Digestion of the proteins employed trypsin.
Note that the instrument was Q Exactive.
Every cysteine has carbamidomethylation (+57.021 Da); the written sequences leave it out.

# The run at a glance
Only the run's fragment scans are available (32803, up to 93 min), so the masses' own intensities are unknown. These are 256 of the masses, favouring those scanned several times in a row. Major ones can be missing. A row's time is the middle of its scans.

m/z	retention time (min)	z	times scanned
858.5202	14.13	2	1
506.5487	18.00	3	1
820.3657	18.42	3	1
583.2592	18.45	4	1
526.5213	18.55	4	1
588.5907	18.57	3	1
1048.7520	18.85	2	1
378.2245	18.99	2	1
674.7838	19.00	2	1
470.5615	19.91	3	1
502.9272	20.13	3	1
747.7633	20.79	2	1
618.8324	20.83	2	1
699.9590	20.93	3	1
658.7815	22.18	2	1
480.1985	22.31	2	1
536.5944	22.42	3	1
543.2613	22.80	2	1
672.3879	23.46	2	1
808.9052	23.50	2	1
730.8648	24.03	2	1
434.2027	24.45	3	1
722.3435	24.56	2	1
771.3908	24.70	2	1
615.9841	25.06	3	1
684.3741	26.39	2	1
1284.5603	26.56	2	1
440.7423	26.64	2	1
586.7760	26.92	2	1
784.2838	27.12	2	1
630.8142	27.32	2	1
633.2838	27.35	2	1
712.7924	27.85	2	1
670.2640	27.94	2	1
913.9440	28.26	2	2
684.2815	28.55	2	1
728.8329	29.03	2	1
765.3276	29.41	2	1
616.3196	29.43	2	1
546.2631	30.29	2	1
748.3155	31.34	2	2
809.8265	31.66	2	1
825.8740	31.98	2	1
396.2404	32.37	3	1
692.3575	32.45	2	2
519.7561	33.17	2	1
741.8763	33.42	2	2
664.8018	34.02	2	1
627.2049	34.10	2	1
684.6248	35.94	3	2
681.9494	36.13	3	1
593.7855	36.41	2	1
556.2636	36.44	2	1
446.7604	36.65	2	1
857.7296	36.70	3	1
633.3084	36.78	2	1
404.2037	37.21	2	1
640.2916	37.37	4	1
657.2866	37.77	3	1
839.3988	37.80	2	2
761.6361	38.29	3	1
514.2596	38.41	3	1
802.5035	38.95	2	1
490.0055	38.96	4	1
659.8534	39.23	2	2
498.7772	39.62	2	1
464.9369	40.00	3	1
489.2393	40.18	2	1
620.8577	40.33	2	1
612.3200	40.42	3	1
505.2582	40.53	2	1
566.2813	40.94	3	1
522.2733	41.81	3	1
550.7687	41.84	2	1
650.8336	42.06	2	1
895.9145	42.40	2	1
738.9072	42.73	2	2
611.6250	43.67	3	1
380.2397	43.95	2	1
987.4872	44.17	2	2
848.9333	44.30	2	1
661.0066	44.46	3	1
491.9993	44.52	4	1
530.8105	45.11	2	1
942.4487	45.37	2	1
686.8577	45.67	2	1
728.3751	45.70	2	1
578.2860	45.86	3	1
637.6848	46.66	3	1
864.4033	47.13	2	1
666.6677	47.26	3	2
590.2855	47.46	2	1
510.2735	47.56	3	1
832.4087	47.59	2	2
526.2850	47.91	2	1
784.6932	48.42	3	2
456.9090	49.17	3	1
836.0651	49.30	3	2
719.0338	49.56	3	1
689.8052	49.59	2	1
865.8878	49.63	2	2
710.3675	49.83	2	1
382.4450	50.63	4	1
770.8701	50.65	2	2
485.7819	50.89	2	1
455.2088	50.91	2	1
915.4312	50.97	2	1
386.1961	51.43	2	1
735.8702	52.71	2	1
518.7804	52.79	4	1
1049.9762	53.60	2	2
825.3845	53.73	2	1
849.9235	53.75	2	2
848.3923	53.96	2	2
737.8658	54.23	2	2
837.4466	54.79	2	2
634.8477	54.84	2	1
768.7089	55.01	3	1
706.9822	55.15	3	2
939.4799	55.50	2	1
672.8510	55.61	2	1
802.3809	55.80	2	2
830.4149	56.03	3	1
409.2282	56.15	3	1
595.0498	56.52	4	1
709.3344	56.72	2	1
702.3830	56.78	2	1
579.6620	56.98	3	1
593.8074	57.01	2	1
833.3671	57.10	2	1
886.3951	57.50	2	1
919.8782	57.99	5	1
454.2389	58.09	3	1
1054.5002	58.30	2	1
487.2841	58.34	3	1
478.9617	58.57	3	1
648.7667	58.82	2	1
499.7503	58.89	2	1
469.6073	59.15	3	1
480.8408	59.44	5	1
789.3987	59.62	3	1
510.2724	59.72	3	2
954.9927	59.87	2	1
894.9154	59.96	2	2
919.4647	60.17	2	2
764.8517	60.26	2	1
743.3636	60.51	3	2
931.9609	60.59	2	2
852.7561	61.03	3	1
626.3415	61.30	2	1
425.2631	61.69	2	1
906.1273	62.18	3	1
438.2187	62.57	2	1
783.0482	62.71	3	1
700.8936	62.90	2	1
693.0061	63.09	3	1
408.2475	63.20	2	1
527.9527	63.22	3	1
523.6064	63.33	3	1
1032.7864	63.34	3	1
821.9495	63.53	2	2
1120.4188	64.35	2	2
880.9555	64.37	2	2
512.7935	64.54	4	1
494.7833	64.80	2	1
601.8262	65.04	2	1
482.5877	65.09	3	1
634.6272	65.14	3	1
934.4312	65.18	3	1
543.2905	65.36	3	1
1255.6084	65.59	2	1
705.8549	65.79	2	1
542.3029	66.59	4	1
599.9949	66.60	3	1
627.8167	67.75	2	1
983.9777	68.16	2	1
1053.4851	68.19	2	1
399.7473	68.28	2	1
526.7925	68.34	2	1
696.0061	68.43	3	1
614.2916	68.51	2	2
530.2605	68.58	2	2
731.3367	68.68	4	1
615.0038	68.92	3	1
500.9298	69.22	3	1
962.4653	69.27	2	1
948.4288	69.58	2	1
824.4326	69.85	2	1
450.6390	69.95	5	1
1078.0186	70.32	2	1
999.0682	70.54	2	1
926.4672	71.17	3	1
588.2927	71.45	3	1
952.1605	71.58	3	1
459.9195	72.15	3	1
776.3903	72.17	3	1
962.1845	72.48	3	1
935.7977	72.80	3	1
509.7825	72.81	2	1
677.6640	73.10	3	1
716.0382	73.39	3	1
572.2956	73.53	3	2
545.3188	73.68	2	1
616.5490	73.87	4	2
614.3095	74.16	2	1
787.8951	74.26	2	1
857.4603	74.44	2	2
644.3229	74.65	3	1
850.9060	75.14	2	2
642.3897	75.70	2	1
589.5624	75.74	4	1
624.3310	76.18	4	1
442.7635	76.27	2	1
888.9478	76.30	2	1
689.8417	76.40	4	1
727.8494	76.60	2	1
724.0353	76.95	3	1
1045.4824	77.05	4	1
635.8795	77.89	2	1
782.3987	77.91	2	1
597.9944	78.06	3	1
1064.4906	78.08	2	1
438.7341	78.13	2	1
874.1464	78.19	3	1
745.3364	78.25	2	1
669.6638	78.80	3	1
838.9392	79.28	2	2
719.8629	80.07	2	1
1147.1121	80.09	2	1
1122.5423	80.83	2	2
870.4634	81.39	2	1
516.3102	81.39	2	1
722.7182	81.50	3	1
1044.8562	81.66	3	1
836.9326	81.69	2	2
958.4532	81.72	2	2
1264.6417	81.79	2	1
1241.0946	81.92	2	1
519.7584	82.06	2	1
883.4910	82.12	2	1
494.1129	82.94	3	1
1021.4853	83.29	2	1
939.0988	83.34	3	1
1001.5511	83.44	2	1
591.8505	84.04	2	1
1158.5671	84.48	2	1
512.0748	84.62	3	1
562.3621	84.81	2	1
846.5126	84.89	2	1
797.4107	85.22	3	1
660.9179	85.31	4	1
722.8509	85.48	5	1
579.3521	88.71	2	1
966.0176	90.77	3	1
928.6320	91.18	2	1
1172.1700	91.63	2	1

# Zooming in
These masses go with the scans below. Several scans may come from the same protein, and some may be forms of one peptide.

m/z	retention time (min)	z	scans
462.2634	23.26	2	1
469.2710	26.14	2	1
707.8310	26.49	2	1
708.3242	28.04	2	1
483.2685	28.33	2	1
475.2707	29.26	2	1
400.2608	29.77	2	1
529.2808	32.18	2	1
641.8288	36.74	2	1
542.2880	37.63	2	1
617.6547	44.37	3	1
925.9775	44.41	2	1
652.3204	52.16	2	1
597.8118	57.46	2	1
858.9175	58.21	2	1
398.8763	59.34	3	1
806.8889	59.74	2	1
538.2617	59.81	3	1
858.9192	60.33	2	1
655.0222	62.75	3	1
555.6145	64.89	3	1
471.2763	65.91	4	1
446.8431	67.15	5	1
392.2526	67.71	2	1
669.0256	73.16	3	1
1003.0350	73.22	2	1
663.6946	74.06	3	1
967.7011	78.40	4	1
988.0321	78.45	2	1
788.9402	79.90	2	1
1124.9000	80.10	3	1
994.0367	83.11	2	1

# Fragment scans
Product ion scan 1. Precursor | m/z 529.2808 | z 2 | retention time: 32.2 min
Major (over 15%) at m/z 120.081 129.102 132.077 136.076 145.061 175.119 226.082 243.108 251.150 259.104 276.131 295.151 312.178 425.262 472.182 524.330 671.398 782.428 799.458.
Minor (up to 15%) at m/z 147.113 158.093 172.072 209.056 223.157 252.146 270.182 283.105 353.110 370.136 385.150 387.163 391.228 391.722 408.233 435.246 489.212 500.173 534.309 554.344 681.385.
Potential peptides:
1. SGNQFVLHR [99%]
Fragment matches:
mz,ion
120.081,imm F
145.061,b2
158.093,y1-NH3
172.072,int. GN
175.119,y1
223.157,int. LH-CO
243.108,int. NQ
251.150,int. LH
259.104,b3
295.151,y2-NH3
312.178,y2
370.136,b4-NH3
387.163,b4
391.722,y6-NH3 2+
408.233,y3-NH3
425.262,y3
524.330,y4
671.398,y5
782.428,y6-NH3
799.458,y6

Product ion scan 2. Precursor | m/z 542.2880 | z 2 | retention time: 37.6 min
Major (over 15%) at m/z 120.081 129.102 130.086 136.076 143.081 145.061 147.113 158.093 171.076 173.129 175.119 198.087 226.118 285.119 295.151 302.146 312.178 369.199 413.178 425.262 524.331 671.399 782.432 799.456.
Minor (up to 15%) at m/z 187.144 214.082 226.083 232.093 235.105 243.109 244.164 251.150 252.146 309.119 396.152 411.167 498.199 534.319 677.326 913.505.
Relative to scan 1, the neutral mass is about 26.01 Da heavier. Recurring here: that scan's y1, y2, y3, y4, y5 and y6. Moved by the same mass: scan 1's b2 to 171.076, b3 to 285.119, b4 to 413.178.
Potential peptides:
1. [+26.0157]-SGNQFVLHR [85%]
Fragment matches:
mz,ion
120.081,imm F
143.081,a2
158.093,y1-NH3
171.076,b2
175.119,y1
243.109,int. NQ
251.150,int. LH
285.119,b3
295.151,y2-NH3
312.178,y2
396.152,b4-NH3
413.178,b4
425.262,y3
524.331,y4
671.399,y5
782.432,y6-NH3
799.456,y6
913.505,y7

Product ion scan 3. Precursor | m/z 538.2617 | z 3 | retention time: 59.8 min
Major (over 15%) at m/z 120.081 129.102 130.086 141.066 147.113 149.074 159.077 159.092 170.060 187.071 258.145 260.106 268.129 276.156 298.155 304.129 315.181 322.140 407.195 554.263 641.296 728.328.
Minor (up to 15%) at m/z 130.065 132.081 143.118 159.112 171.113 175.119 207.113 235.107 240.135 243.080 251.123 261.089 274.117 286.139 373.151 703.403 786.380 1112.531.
Potential peptides:
1. ADWKPTSVSSFMEK [99%]
Fragment matches:
mz,ion
120.081,imm F
129.102,y1-H2O
130.086,y1-NH3
147.113,y1
159.077,a2
159.092,imm W
187.071,b2
207.113,int. SF-CO
235.107,int. SF
243.080,int. ME-H2O
258.145,y2-H2O
261.089,int. ME
268.129,int. PTS-H2O
276.156,y2
286.139,int. PTS
304.129,int. SSF-H2O
315.181,int. WK
322.140,int. SSF
373.151,b3
407.195,y3
554.263,y4
641.296,y5
728.328,y6
786.380,b7
1112.531,y10

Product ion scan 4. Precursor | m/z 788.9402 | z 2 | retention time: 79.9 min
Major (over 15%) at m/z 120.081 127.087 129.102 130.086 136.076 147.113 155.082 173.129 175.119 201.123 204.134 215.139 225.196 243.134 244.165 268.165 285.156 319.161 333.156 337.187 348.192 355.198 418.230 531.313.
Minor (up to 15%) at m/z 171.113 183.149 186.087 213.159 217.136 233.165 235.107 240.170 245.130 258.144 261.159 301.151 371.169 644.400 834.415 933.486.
Potential peptides:
1. PGLSFFGQVLLVDGK [99%]
Fragment matches:
mz,ion
120.081,imm F
127.087,a2
129.102,y1-H2O
130.086,y1-NH3
147.113,y1
155.082,b2
171.113,int. GL
173.129,int. LS-CO
186.087,int. GQ
201.123,int. LS
204.134,y2
213.159,int. VL
235.107,int. SF
240.170,a3
258.144,int. GLS
268.165,b3
285.156,int. GQV
301.151,y3-H2O
319.161,y3
333.156,int. FGQ
337.187,b4-H2O
348.192,int. LSF
355.198,b4
418.230,y4
531.313,y5
644.400,y6
834.415,b8
933.486,b9

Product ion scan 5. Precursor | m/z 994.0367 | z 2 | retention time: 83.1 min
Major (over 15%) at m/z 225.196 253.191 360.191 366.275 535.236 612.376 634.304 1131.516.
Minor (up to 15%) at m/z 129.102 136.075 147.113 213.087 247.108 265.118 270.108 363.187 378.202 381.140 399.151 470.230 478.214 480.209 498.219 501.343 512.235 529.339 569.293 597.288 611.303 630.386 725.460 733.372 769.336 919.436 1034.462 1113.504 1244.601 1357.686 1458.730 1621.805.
Potential peptides:
1. [+26.0157]-LLIYTILPDGEVVGDSEK [90%]
Fragment matches:
mz,ion
129.102,y1-H2O
136.075,imm Y
147.113,y1
213.087,int. PD
225.196,a2
247.108,int. YT-H2O
253.191,b2
265.118,int. YT
270.108,int. PDG
360.191,int. IYT-H2O
363.187,y3
366.275,b3
378.202,int. IYT
399.151,int. PDGE
478.214,y4
498.219,int. PDGEV
501.343,a4
529.339,b4
535.236,y5
597.288,int. PDGEVV
612.376,b5-H2O
630.386,b5
634.304,y6
725.460,b6-H2O
733.372,y7
919.436,y9
1034.462,y10
1113.504,y11-H2O
1131.516,y11
1244.601,y12
1357.686,y13
1458.730,y14
1621.805,y15

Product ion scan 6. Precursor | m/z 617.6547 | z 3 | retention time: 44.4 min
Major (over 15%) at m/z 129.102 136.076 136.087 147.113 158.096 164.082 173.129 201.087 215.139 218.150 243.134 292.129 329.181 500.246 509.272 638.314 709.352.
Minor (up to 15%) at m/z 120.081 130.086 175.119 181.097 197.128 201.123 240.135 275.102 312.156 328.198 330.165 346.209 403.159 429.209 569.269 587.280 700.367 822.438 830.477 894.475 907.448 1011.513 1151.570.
Potential peptides:
1. LESIKEGGGASLAEYQAK [99%]
Fragment matches:
mz,ion
129.102,y1-H2O
130.086,y1-NH3
136.076,imm Y
147.113,y1
201.087,int. AE
201.123,y2-NH3
215.139,a2
218.150,y2
243.134,b2
292.129,int. YQ
312.156,b3-H2O
328.198,y3-H2O
329.181,y3-NH3
330.165,b3
346.209,y3
509.272,y4
638.314,y5
709.352,y6
822.438,y7
1011.513,b11-H2O
1151.570,y12

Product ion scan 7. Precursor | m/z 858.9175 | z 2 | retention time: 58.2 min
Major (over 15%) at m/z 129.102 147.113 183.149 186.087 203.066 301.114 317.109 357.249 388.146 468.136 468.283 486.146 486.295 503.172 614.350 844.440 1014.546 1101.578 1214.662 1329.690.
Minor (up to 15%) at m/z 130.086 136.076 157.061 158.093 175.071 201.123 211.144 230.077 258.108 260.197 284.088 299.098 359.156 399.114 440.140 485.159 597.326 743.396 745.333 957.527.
Potential peptides:
1. SDNADLSGITEQEPLK [99%]
Fragment matches:
mz,ion
129.102,y1-H2O
130.086,y1-NH3
147.113,y1
158.093,int. NA-CO
175.071,a2
183.149,int. PL-CO
186.087,int. NA
201.123,int. LS
203.066,b2
211.144,int. PL
230.077,int. DN
258.108,int. EQ
260.197,y2
299.098,b3-H2O
301.114,int. DNA
317.109,b3
357.249,y3
359.156,int. TEQ
388.146,b4
468.283,y4-H2O
485.159,b5-H2O
486.146,b5-NH3
486.295,y4
503.172,b5
597.326,y5-NH3
614.350,y5
743.396,y6
844.440,y7
957.527,y8
1014.546,y9
1101.578,y10
1214.662,y11
1329.690,y12

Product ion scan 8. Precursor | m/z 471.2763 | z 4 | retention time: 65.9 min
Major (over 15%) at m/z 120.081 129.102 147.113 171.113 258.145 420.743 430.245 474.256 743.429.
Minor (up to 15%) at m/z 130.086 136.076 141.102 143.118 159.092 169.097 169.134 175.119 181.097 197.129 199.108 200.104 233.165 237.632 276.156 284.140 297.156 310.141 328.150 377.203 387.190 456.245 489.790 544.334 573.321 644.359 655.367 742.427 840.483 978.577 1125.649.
Potential peptides:
1. VKVHLGVSSAFLAVPTEK [90%]
Fragment matches:
mz,ion
120.081,imm F
129.102,y1-H2O
130.086,y1-NH3
143.118,int. LG-CO
147.113,y1
169.134,int. VP-CO
171.113,int. LG
181.097,int. PT-H2O
197.129,int. VP
199.108,int. PT
237.632,y4 2+
258.145,y2-H2O
276.156,y2
310.141,int. PTE-H2O
328.150,int. PTE
377.203,y3
456.245,y4-H2O
474.256,y4
489.790,b10 2+
573.321,y5
644.359,y6
978.577,b10
1125.649,b11

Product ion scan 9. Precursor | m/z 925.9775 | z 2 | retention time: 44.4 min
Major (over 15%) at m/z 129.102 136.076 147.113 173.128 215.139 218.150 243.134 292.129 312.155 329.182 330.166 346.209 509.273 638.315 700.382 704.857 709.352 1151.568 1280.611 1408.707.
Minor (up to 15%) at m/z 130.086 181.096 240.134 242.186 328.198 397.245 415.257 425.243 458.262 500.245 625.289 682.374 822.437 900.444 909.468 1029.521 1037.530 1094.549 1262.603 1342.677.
Same neutral mass as scan 6, at another charge and at about the same time. Recurring here: that scan's y1, y2, y3, y4, y5, y6, y7 and y12.
Potential peptides:
1. LESIKEGGGASLAEYQAK [99%]
Fragment matches:
mz,ion
129.102,y1-H2O
130.086,y1-NH3
136.076,imm Y
147.113,y1
215.139,a2
218.150,y2
242.186,int. IK
243.134,b2
292.129,int. YQ
312.155,b3-H2O
328.198,y3-H2O
329.182,y3-NH3
330.166,b3
346.209,y3
425.243,b4-H2O
458.262,int. ESIK
509.273,y4
638.315,y5
682.374,b6-H2O
700.382,b6
704.857,y14 2+
709.352,y6
822.437,y7
909.468,y8
1029.521,b11
1037.530,y10
1094.549,y11
1151.568,y12
1262.603,y13-H2O
1280.611,y13
1342.677,b14
1408.707,y14

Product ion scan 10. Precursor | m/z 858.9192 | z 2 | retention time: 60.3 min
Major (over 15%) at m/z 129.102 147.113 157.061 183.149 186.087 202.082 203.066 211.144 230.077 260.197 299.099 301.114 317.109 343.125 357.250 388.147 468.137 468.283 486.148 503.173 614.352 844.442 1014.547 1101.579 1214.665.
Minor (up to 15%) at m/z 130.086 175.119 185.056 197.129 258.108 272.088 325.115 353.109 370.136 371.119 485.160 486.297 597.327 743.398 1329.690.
Same precursor as scan 7, but 2 min later. Recurring here: scan 7's y4, y5, y6, y7, y9, y10, y11 and y12.
Potential peptides:
1. SDNADLSGITEQEPLK [99%]
Fragment matches:
mz,ion
129.102,y1-H2O
130.086,y1-NH3
147.113,y1
183.149,int. PL-CO
185.056,b2-H2O
186.087,int. NA
202.082,int. DN-CO
203.066,b2
211.144,int. PL
230.077,int. DN
258.108,int. EQ
260.197,y2
299.099,b3-H2O
301.114,int. DNA
317.109,b3
357.250,y3
370.136,b4-H2O
371.119,b4-NH3
388.147,b4
468.283,y4-H2O
485.160,b5-H2O
486.148,b5-NH3
486.297,y4
503.173,b5
597.327,y5-NH3
614.352,y5
743.398,y6
844.442,y7
1014.547,y9
1101.579,y10
1214.665,y11
1329.690,y12

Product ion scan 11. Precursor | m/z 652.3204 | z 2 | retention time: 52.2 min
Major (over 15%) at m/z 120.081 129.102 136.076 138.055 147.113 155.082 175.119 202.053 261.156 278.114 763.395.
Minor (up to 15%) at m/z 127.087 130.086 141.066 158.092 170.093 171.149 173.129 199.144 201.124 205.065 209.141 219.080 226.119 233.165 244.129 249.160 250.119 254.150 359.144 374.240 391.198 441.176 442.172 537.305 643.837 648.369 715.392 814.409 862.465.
Potential peptides:
1. AM[+15.9949]GTLYNYINK [99%]
Fragment matches:
mz,ion
129.102,y1-H2O
130.086,y1-NH3
136.076,imm Y
147.113,y1
155.082,b2-CH4SO
219.080,b2
244.129,y2-NH3
261.156,y2
374.240,y3
391.198,int. LYN
441.176,int. YNY
537.305,y4
814.409,y6

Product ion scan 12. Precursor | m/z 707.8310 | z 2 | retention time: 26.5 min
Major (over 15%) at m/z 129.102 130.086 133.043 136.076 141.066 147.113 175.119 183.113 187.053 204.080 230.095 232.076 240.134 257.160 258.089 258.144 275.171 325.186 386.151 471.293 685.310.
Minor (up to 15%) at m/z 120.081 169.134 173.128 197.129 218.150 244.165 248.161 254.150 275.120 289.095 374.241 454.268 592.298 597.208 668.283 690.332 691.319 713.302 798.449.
Potential peptides:
1. CAPCQGNGVPVQK [95%]
Fragment matches:
mz,ion
129.102,y1-H2O
130.086,y1-NH3
133.043,a1
147.113,y1
169.134,int. VP-CO
197.129,int. VP
204.080,a2
230.095,int. PC-CO
232.076,b2
254.150,int. GVP
257.160,y2-H2O
258.089,int. PC
258.144,y2-NH3
275.171,y2
289.095,int. CQ
325.186,int. PVQ
374.241,y3
386.151,int. PCQ
454.268,y4-NH3
471.293,y4
592.298,y11 2+
798.449,y8

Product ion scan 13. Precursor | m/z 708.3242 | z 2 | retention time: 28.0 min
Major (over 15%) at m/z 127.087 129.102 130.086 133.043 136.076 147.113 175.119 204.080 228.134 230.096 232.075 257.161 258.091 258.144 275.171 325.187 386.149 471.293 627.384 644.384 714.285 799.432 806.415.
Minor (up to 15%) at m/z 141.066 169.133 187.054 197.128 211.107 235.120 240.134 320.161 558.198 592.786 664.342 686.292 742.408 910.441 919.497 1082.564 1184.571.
Against scan 12, this peptide measures about 0.99 Da heavier. Shared peaks include scan 12's b2, y1, y2 and y4. Shifted by that mass, divided by the ion's charge: scan 12's y8 to 799.432, y11 2+ to 592.786.
Potential peptides:
1. CAPCQGN[+0.9840]GVPVQK [99%]
Fragment matches:
mz,ion
129.102,y1-H2O
130.086,y1-NH3
133.043,a1
147.113,y1
169.133,int. VP-CO
197.128,int. VP
204.080,a2
228.134,int. VQ
230.096,int. PC-CO
232.075,b2
257.161,y2-H2O
258.091,int. PC
258.144,y2-NH3
275.171,y2
325.187,int. PVQ
386.149,int. PCQ
471.293,y4
558.198,int. PCQGN[+0.9840]
592.786,y11 2+
627.384,y6
742.408,y7
799.432,y8
1184.571,y11

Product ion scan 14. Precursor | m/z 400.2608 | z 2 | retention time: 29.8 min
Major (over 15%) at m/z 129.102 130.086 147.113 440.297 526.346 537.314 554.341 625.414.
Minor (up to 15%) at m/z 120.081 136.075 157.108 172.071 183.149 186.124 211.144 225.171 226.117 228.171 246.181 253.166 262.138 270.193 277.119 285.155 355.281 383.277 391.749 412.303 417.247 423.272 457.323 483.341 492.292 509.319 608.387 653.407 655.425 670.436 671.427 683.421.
Potential peptides:
1. RLLGNVK [98%]
Fragment matches:
mz,ion
129.102,y1-H2O
130.086,y1-NH3
147.113,y1
172.071,int. GN
228.171,y2-H2O
246.181,y2
253.166,b2-NH3
270.193,b2
285.155,int. LGN
355.281,a3
383.277,b3
391.749,p-NH3 2+
412.303,a4
417.247,y4
423.272,b4-NH3
440.297,b4
526.346,a5
537.314,b5-NH3
554.341,b5
625.414,a6
653.407,b6

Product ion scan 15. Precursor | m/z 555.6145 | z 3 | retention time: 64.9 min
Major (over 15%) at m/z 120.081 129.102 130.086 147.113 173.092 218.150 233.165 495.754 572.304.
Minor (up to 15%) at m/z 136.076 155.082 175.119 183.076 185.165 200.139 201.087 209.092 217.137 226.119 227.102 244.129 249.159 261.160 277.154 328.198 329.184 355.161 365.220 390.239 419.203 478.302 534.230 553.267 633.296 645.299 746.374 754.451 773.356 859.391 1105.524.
Potential peptides:
1. EAFLVDFRDPEQAK [90%]
Fragment matches:
mz,ion
120.081,imm F
129.102,y1-H2O
130.086,y1-NH3
147.113,y1
173.092,a2
183.076,b2-H2O
200.139,y2-H2O
201.087,b2
209.092,int. PE-H2O
218.150,y2
227.102,int. PE
233.165,int. FL-CO
261.160,int. FL
328.198,y3-H2O
329.184,y3-NH3
355.161,int. PEQ
419.203,int. DFR
495.754,y8 2+
534.230,int. DFRD
553.267,y9 2+
572.304,y5
1105.524,y9

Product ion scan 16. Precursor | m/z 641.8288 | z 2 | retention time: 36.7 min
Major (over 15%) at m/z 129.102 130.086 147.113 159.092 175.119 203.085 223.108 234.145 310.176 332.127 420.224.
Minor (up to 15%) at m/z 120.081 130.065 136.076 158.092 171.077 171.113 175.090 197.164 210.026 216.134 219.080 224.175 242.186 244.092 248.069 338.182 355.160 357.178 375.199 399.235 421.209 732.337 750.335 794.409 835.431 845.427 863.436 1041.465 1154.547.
Potential peptides:
1. KLSCSSSIWSK [99%]
Fragment matches:
mz,ion
129.102,y1-H2O
130.086,y1-NH3
147.113,y1
159.092,imm W
216.134,y2-H2O
224.175,b2-H2O
234.145,y2
242.186,b2
420.224,y3
732.337,b7-H2O
794.409,y7
835.431,a8
863.436,b8
1041.465,y9
1154.547,y10

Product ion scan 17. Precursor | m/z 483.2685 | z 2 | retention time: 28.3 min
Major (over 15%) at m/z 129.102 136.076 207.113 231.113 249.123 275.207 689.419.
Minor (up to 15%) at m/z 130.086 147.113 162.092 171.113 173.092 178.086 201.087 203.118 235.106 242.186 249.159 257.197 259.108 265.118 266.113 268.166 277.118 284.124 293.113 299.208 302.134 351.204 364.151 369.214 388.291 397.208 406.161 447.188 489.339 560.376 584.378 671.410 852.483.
Potential peptides:
1. [+42.0106]-AYEATLKK [85%]
Fragment matches:
mz,ion
129.102,y1-H2O
130.086,y1-NH3
136.076,imm Y
147.113,y1
173.092,int. AT
201.087,int. EA
242.186,int. LK
249.123,a2
257.197,y2-H2O
259.108,b2-H2O
265.118,int. YE-CO
275.207,y2
277.118,b2
284.124,int. EAT-H2O
293.113,int. YE
302.134,int. EAT
364.151,int. YEA
388.291,y3
406.161,b3
489.339,y4
560.376,y5
671.410,y6-H2O
689.419,y6
852.483,y7

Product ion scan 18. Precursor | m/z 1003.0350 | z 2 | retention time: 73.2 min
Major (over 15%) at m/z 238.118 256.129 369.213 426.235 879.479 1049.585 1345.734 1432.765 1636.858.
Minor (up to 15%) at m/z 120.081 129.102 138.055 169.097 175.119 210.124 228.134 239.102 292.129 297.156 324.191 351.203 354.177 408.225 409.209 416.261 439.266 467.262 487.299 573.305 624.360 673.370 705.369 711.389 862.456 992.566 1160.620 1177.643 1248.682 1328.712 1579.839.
Potential peptides:
1. [+42.0106]-VNLGFSPAQGLPASHAQLR [75%]
Fragment matches:
mz,ion
120.081,imm F
169.097,int. PA
175.119,y1
228.134,a2
238.118,b2-H2O
239.102,b2-NH3
256.129,b2
292.129,int. GFS
297.156,int. PAQ
351.203,b3-H2O
354.177,int. PAQG
369.213,b3
408.225,b4-H2O
409.209,b4-NH3
416.261,y3
426.235,b4
467.262,int. PAQGL
487.299,y4
573.305,b5
624.360,y5
673.370,y13 2+
711.389,y6
862.456,y8-NH3
879.479,y8
992.566,y9
1049.585,y10
1160.620,y11-NH3
1177.643,y11
1248.682,y12
1328.712,y13-NH3
1345.734,y13
1432.765,y14
1579.839,y15
1636.858,y16

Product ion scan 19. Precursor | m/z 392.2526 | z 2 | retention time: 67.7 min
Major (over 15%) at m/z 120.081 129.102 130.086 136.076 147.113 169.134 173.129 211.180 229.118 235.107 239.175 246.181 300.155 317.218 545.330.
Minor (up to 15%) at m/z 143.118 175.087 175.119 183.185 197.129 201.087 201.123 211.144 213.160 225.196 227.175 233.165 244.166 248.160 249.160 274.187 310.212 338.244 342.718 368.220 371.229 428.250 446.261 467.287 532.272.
Potential peptides:
1. VPLLDVK [60%]
Fragment matches:
mz,ion
129.102,y1-H2O
130.086,y1-NH3
147.113,y1
169.134,a2
197.129,b2
246.181,y2
310.212,b3
342.718,y6 2+

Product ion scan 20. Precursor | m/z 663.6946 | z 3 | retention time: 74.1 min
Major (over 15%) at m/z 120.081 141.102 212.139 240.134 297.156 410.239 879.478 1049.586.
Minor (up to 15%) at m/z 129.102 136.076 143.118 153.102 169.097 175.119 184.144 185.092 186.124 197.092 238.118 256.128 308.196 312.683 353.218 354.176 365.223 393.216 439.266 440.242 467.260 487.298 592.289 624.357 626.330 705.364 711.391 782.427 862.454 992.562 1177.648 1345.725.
Potential peptides:
1. [+26.0157]-VNLGFSPAQGLPASHAQLR [90%]
Fragment matches:
mz,ion
120.081,imm F
141.102,int. PA-CO
169.097,int. PA
175.119,y1
185.092,int. SP
212.139,a2
238.118,int. SPA-H2O
240.134,b2
256.128,int. SPA
297.156,int. PAQ
312.683,y5 2+
353.218,b3
354.176,int. PAQG
393.216,b4-NH3
410.239,b4
440.242,y8 2+
467.260,int. PAQGL
487.298,y4
624.357,y5
626.330,b6-H2O
711.391,y6
782.427,y7
862.454,y8-NH3
879.478,y8
992.562,y9
1049.586,y10
1177.648,y11
1345.725,y13

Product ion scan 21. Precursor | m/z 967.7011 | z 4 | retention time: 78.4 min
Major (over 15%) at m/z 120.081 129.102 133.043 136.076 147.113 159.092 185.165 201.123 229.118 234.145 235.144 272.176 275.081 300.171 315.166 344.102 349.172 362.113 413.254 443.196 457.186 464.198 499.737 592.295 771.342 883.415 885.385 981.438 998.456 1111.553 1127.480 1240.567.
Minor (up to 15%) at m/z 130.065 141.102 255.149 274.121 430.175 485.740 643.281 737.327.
Potential peptides:
1. YVEHNQNLICNSLLWLVENCQLEN[+0.9840]GSFKDDSK [80%]
Fragment matches:
mz,ion
120.081,imm F
129.102,y1-H2O
133.043,imm C(cam)
136.076,imm Y
147.113,y1
159.092,imm W
201.123,int. SL
229.118,int. VE
234.145,y2
235.144,a2
272.176,int. LW-CO
274.121,int. IC
275.081,int. CN
300.171,int. LW
315.166,int. NSL
344.102,int. CNS-H2O
349.172,y3
362.113,int. CNS
413.254,int. LLW
443.196,b7 2+
464.198,y4
499.737,b8 2+
592.295,y5
643.281,b5
771.342,b6
883.415,y8
885.385,b7
981.438,b8-NH3
1111.553,b9
1127.480,y10
1240.567,y11

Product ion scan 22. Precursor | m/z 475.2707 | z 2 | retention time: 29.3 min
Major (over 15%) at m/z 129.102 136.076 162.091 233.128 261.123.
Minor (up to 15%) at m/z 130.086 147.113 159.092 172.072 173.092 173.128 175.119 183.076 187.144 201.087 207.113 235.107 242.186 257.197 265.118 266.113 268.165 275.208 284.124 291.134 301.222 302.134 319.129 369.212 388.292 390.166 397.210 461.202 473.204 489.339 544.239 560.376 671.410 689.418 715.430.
Against scan 17, the neutral mass is about 16.00 Da lighter. The peaks in common include scan 17's y1, y2, y3, y4, y5 and y6. Shifted by that mass: that scan's b2 to 261.123, b3 to 390.166.
Potential peptides:
1. [+26.0157]-AYEATLKK [85%]
Fragment matches:
mz,ion
129.102,y1-H2O
130.086,y1-NH3
136.076,imm Y
147.113,y1
173.092,int. AT
183.076,int. EA-H2O
201.087,int. EA
233.128,a2
242.186,int. LK
257.197,y2-H2O
261.123,b2
275.208,y2
284.124,int. EAT-H2O
302.134,int. EAT
388.292,y3
390.166,b3
461.202,b4
489.339,y4
544.239,b5-H2O
560.376,y5
671.410,y6-H2O
689.418,y6

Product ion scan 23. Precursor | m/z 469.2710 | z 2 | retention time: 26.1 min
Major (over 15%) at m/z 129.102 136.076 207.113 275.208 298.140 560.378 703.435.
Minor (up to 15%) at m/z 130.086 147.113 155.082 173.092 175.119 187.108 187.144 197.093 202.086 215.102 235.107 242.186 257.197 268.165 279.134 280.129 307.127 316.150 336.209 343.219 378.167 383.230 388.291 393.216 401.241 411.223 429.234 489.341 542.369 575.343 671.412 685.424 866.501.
Relative to scan 22, this peptide measures about 12.00 Da lighter. Recurring here: scan 22's y1, y2, y3, y4 and y5. Moved by the same mass: scan 22's b3 to 378.167.
Potential peptides:
1. AYE[+14.0157]ATLKK [90%]
Fragment matches:
mz,ion
129.102,y1-H2O
130.086,y1-NH3
136.076,imm Y
147.113,y1
155.082,int. AT-H2O
173.092,int. AT
187.108,int. E[+14.0157]A-CO
197.093,int. E[+14.0157]A-H2O
207.113,a2
215.102,int. E[+14.0157]A
235.107,b2
242.186,int. LK
257.197,y2-H2O
275.208,y2
279.134,int. YE[+14.0157]-CO
298.140,int. E[+14.0157]AT-H2O
307.127,int. YE[+14.0157]
316.150,int. E[+14.0157]AT
343.219,y6-H2O 2+
378.167,b3
388.291,y3
429.234,int. E[+14.0157]ATL
489.341,y4
542.369,y5-H2O
560.378,y5
685.424,y6-H2O
703.435,y6
866.501,y7

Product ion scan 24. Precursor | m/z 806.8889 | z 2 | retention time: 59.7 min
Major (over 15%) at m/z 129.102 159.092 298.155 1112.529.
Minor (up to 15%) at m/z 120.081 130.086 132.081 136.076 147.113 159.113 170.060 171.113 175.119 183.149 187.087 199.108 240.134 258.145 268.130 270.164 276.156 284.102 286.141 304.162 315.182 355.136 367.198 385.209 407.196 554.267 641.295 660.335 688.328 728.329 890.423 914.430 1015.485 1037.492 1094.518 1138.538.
The same neutral mass as scan 3, at another charge and at about the same time. The peaks in common include that scan's y1, y2, y3, y4, y5, y6 and y10.
Potential peptides:
1. ADWKPTSVSSFMEK [99%]
Fragment matches:
mz,ion
120.081,imm F
129.102,y1-H2O
130.086,y1-NH3
147.113,y1
159.092,imm W
171.113,int. PT-CO
199.108,int. PT
258.145,y2-H2O
268.130,int. PTS-H2O
276.156,y2
286.141,int. PTS
315.182,int. WK
355.136,b3-H2O
385.209,int. PTSV
407.196,y3
554.267,y4
641.295,y5
728.329,y6
914.430,y8
1015.485,y9
1094.518,y10-H2O
1112.529,y10

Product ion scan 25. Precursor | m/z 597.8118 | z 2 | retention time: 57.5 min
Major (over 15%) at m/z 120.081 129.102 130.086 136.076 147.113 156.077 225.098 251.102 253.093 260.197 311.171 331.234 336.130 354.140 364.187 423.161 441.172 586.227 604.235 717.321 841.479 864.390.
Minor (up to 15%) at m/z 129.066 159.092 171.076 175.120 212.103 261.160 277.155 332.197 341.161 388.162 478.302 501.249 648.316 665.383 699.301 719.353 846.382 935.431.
Potential peptides:
1. TDHSYLFALK [99%]
Fragment matches:
mz,ion
120.081,imm F
129.102,y1-H2O
130.086,y1-NH3
136.076,imm Y
147.113,y1
225.098,int. HS
251.102,int. SY
253.093,int. DH
260.197,y2
261.160,int. LF
277.155,int. YL
331.234,y3
332.197,int. LFA
336.130,b3-H2O
354.140,b3
364.187,int. SYL
388.162,int. HSY
423.161,b4-H2O
441.172,b4
478.302,y4
586.227,b5-H2O
604.235,b5
717.321,b6
841.479,y7
846.382,b7-H2O
864.390,b7
935.431,b8

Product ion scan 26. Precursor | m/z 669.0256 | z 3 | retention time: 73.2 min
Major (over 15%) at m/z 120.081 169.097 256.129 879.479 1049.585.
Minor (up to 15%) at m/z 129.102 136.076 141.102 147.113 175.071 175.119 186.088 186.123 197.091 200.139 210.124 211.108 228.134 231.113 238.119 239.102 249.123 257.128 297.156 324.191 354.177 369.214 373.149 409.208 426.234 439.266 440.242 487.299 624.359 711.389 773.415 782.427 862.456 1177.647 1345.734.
Against scan 20, the neutral mass is about 15.99 Da heavier. The peaks in common include scan 20's y5, y6, y7, y8, y8 2+, y10, y11 and y13. Moved by the same mass: scan 20's b2 to 256.129, b3 to 369.214, b4 to 426.234.
Potential peptides:
1. [+42.0106]-VNLGFSPAQGLPASHAQLR [85%]
Fragment matches:
mz,ion
120.081,imm F
141.102,int. PA-CO
169.097,int. PA
175.119,y1
186.088,int. QG
228.134,a2
238.119,b2-H2O
239.102,b2-NH3
256.129,b2
297.156,int. PAQ
354.177,int. PAQG
369.214,b3
409.208,b4-NH3
426.234,b4
440.242,y8 2+
487.299,y4
624.359,y5
711.389,y6
782.427,y7
862.456,y8-NH3
879.479,y8
1049.585,y10
1177.647,y11
1345.734,y13

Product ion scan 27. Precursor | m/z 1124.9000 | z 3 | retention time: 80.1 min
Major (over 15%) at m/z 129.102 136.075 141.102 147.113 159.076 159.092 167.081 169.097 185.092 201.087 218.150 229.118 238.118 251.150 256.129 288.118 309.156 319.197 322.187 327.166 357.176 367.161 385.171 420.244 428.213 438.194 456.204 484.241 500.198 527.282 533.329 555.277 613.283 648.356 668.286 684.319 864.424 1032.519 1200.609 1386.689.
Potential peptides:
1. APSAEVEMTSYVLLAHLTAWPAPASEDLTTAK via the M+2 peak [99%]
Fragment matches:
mz,ion
129.102,y1-H2O
136.075,imm Y
141.102,a2
147.113,y1
159.076,int. SA
159.092,imm W
167.081,int. PS-H2O
169.097,b2
185.092,int. PS
201.087,int. AE
218.150,y2
229.118,int. EV
238.118,b3-H2O
251.150,int. HL
256.129,b3
288.118,int. SAE
309.156,b4-H2O
319.197,y3
322.187,int. LAH
327.166,b4
385.171,int. PSAE
420.244,y4
428.213,a5
438.194,b5-H2O
456.204,b5
484.241,int. PSAEV
500.198,int. PASED
527.282,a6
533.329,y5
555.277,b6
613.283,int. PSAEVE
648.356,y6
684.319,b7
864.424,y8
1032.519,y10
1200.609,y12
1386.689,y13

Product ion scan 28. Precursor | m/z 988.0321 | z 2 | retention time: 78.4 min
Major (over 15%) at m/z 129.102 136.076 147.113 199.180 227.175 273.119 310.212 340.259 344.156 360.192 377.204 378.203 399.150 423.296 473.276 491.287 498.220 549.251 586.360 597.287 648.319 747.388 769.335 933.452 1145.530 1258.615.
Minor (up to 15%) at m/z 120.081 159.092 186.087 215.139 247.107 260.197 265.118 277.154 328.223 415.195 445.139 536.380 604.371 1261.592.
Potential peptides:
1. LLIYTILPDGEVVGDSE[+14.0157]K [85%]
Fragment matches:
mz,ion
129.102,y1-H2O
136.076,imm Y
147.113,y1
199.180,a2
215.139,int. TI
227.175,b2
247.107,int. YT-H2O
265.118,int. YT
277.154,int. IY
310.212,int. TIL-H2O
328.223,int. TIL
340.259,b3
360.192,int. IYT-H2O
377.204,y3
378.203,int. IYT
399.150,int. PDGE
491.287,int. LIYT
498.220,int. PDGEV
549.251,y5
586.360,b5-H2O
597.287,int. PDGEVV
604.371,b5
648.319,y6
747.388,y7
933.452,y9
1145.530,y11
1258.615,y12

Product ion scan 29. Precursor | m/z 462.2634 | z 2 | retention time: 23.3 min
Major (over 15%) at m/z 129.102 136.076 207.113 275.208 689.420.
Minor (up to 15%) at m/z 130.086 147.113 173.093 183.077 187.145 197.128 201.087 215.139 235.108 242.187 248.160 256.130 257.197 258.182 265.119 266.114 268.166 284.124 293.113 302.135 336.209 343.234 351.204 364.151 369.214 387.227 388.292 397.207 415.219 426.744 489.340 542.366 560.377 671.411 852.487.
Compared with scan 23, this peptide measures about 14.02 Da lighter. Recurring here: that scan's b2, y1, y2, y3, y4 and y5. Shifted by that mass: that scan's b3 to 364.151, y6 to 689.420, y7 to 852.487.
Potential peptides:
1. AYEATLKK [99%]
Fragment matches:
mz,ion
129.102,y1-H2O
130.086,y1-NH3
136.076,imm Y
147.113,y1
173.093,int. AT
183.077,int. EA-H2O
187.145,int. TL-CO
197.128,int. TL-H2O
201.087,int. EA
207.113,a2
215.139,int. TL
235.108,b2
242.187,int. LK
257.197,y2-H2O
258.182,y2-NH3
265.119,int. YE-CO
275.208,y2
284.124,int. EAT-H2O
293.113,int. YE
302.135,int. EAT
336.209,y6-H2O 2+
343.234,int. TLK
364.151,b3
388.292,y3
415.219,int. EATL
426.744,y7 2+
489.340,y4
542.366,y5-H2O
560.377,y5
671.411,y6-H2O
689.420,y6
852.487,y7

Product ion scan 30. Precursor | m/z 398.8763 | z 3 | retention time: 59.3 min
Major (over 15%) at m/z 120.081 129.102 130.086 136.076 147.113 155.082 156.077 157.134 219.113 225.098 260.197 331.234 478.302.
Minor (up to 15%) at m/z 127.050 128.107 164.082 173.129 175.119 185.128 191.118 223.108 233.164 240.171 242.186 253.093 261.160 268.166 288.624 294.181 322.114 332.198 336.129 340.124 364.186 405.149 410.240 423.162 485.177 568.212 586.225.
Same neutral mass as scan 25, in a different charge state, but 2 min later. Recurring here: scan 25's y1, y2, y3 and y4.
Potential peptides:
1. TDHSYLFALK [90%]
Fragment matches:
mz,ion
120.081,imm F
129.102,y1-H2O
130.086,y1-NH3
136.076,imm Y
147.113,y1
157.134,int. AL-CO
185.128,int. AL
191.118,int. FA-CO
219.113,int. FA
225.098,int. HS
233.164,int. LF-CO
242.186,y2-H2O
253.093,int. DH
260.197,y2
261.160,int. LF
322.114,int. DHS-H2O
331.234,y3
332.198,int. LFA
336.129,b3-H2O
340.124,int. DHS
364.186,int. SYL
423.162,b4-H2O
478.302,y4
586.225,b5-H2O

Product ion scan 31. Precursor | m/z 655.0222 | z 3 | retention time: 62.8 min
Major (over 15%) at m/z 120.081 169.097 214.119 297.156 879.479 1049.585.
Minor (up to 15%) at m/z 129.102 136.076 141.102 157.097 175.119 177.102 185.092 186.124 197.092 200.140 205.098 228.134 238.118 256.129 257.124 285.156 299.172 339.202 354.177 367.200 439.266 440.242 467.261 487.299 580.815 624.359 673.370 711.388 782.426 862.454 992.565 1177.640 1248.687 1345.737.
Against scan 20, this peptide measures about 26.02 Da lighter. The peaks in common include that scan's y6, y7, y8, y8 2+, y9, y10, y11 and y13. Moved by the same mass: scan 20's b2 to 214.119.
Potential peptides:
1. VNLGFSPAQGLPASHAQLR [99%]
Fragment matches:
mz,ion
120.081,imm F
141.102,int. PA-CO
157.097,int. SP-CO
169.097,int. PA
175.119,y1
177.102,int. GF-CO
185.092,int. SP
186.124,a2
197.092,b2-NH3
200.140,int. NL-CO
205.098,int. GF
214.119,b2
228.134,int. NL
238.118,int. SPA-H2O
256.129,int. SPA
257.124,int. AQG
285.156,int. NLG
297.156,int. PAQ
299.172,int. QGL
339.202,int. GLPA
354.177,int. PAQG
367.200,b4-NH3
440.242,y8 2+
467.261,int. PAQGL
487.299,y4
580.815,y11-NH3 2+
624.359,y5
673.370,y13 2+
711.388,y6
782.426,y7
862.454,y8-NH3
879.479,y8
992.565,y9
1049.585,y10
1177.640,y11
1248.687,y12
1345.737,y13

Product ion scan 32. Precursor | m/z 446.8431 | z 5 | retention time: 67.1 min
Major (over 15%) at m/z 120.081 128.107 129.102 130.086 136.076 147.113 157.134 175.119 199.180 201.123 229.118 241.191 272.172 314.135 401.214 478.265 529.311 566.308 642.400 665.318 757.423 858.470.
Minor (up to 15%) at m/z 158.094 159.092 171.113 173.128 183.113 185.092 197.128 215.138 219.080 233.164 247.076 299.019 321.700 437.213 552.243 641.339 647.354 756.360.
Potential peptides:
1. AIEQELHELGLLKDHSLER [60%]
Fragment matches:
mz,ion
157.134,a2
158.094,y1-NH3
175.119,y1
641.339,y5
756.360,y6

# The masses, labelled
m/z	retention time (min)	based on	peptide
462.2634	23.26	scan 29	AYEATLKK
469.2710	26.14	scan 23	AYE[+14.0157]ATLKK
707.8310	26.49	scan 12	CAPCQGNGVPVQK
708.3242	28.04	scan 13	CAPCQGN[+0.9840]GVPVQK
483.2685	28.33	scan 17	[+42.0106]-AYEATLKK
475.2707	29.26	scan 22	[+26.0157]-AYEATLKK
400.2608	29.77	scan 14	RLLGNVK
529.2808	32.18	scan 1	SGNQFVLHR
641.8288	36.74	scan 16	KLSCSSSIWSK
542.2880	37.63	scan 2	[+26.0157]-SGNQFVLHR
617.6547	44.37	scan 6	LESIKEGGGASLAEYQAK
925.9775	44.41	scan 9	LESIKEGGGASLAEYQAK
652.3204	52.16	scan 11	AM[+15.9949]GTLYNYINK
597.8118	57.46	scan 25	TDHSYLFALK
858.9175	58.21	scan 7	SDNADLSGITEQEPLK
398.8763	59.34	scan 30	TDHSYLFALK
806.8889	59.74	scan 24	ADWKPTSVSSFMEK
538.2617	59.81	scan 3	ADWKPTSVSSFMEK
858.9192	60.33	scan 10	SDNADLSGITEQEPLK
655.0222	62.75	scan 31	VNLGFSPAQGLPASHAQLR
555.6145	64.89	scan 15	EAFLVDFRDPEQAK
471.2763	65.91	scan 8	VKVHLGVSSAFLAVPTEK
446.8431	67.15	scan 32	AIEQELHELGLLKDHSLER (uncertain)
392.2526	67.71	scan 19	VPLLDVK (uncertain)
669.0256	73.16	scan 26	[+42.0106]-VNLGFSPAQGLPASHAQLR
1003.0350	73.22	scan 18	[+42.0106]-VNLGFSPAQGLPASHAQLR (uncertain)
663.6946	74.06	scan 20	[+26.0157]-VNLGFSPAQGLPASHAQLR
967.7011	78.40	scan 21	YVEHNQNLICNSLLWLVENCQLEN[+0.9840]GSFKDDSK (uncertain)
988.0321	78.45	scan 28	LLIYTILPDGEVVGDSE[+14.0157]K
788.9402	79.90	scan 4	PGLSFFGQVLLVDGK
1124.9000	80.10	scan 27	APSAEVEMTSYVLLAHLTAWPAPASEDLTTAK via the M+2 peak
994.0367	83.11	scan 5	[+26.0157]-LLIYTILPDGEVVGDSEK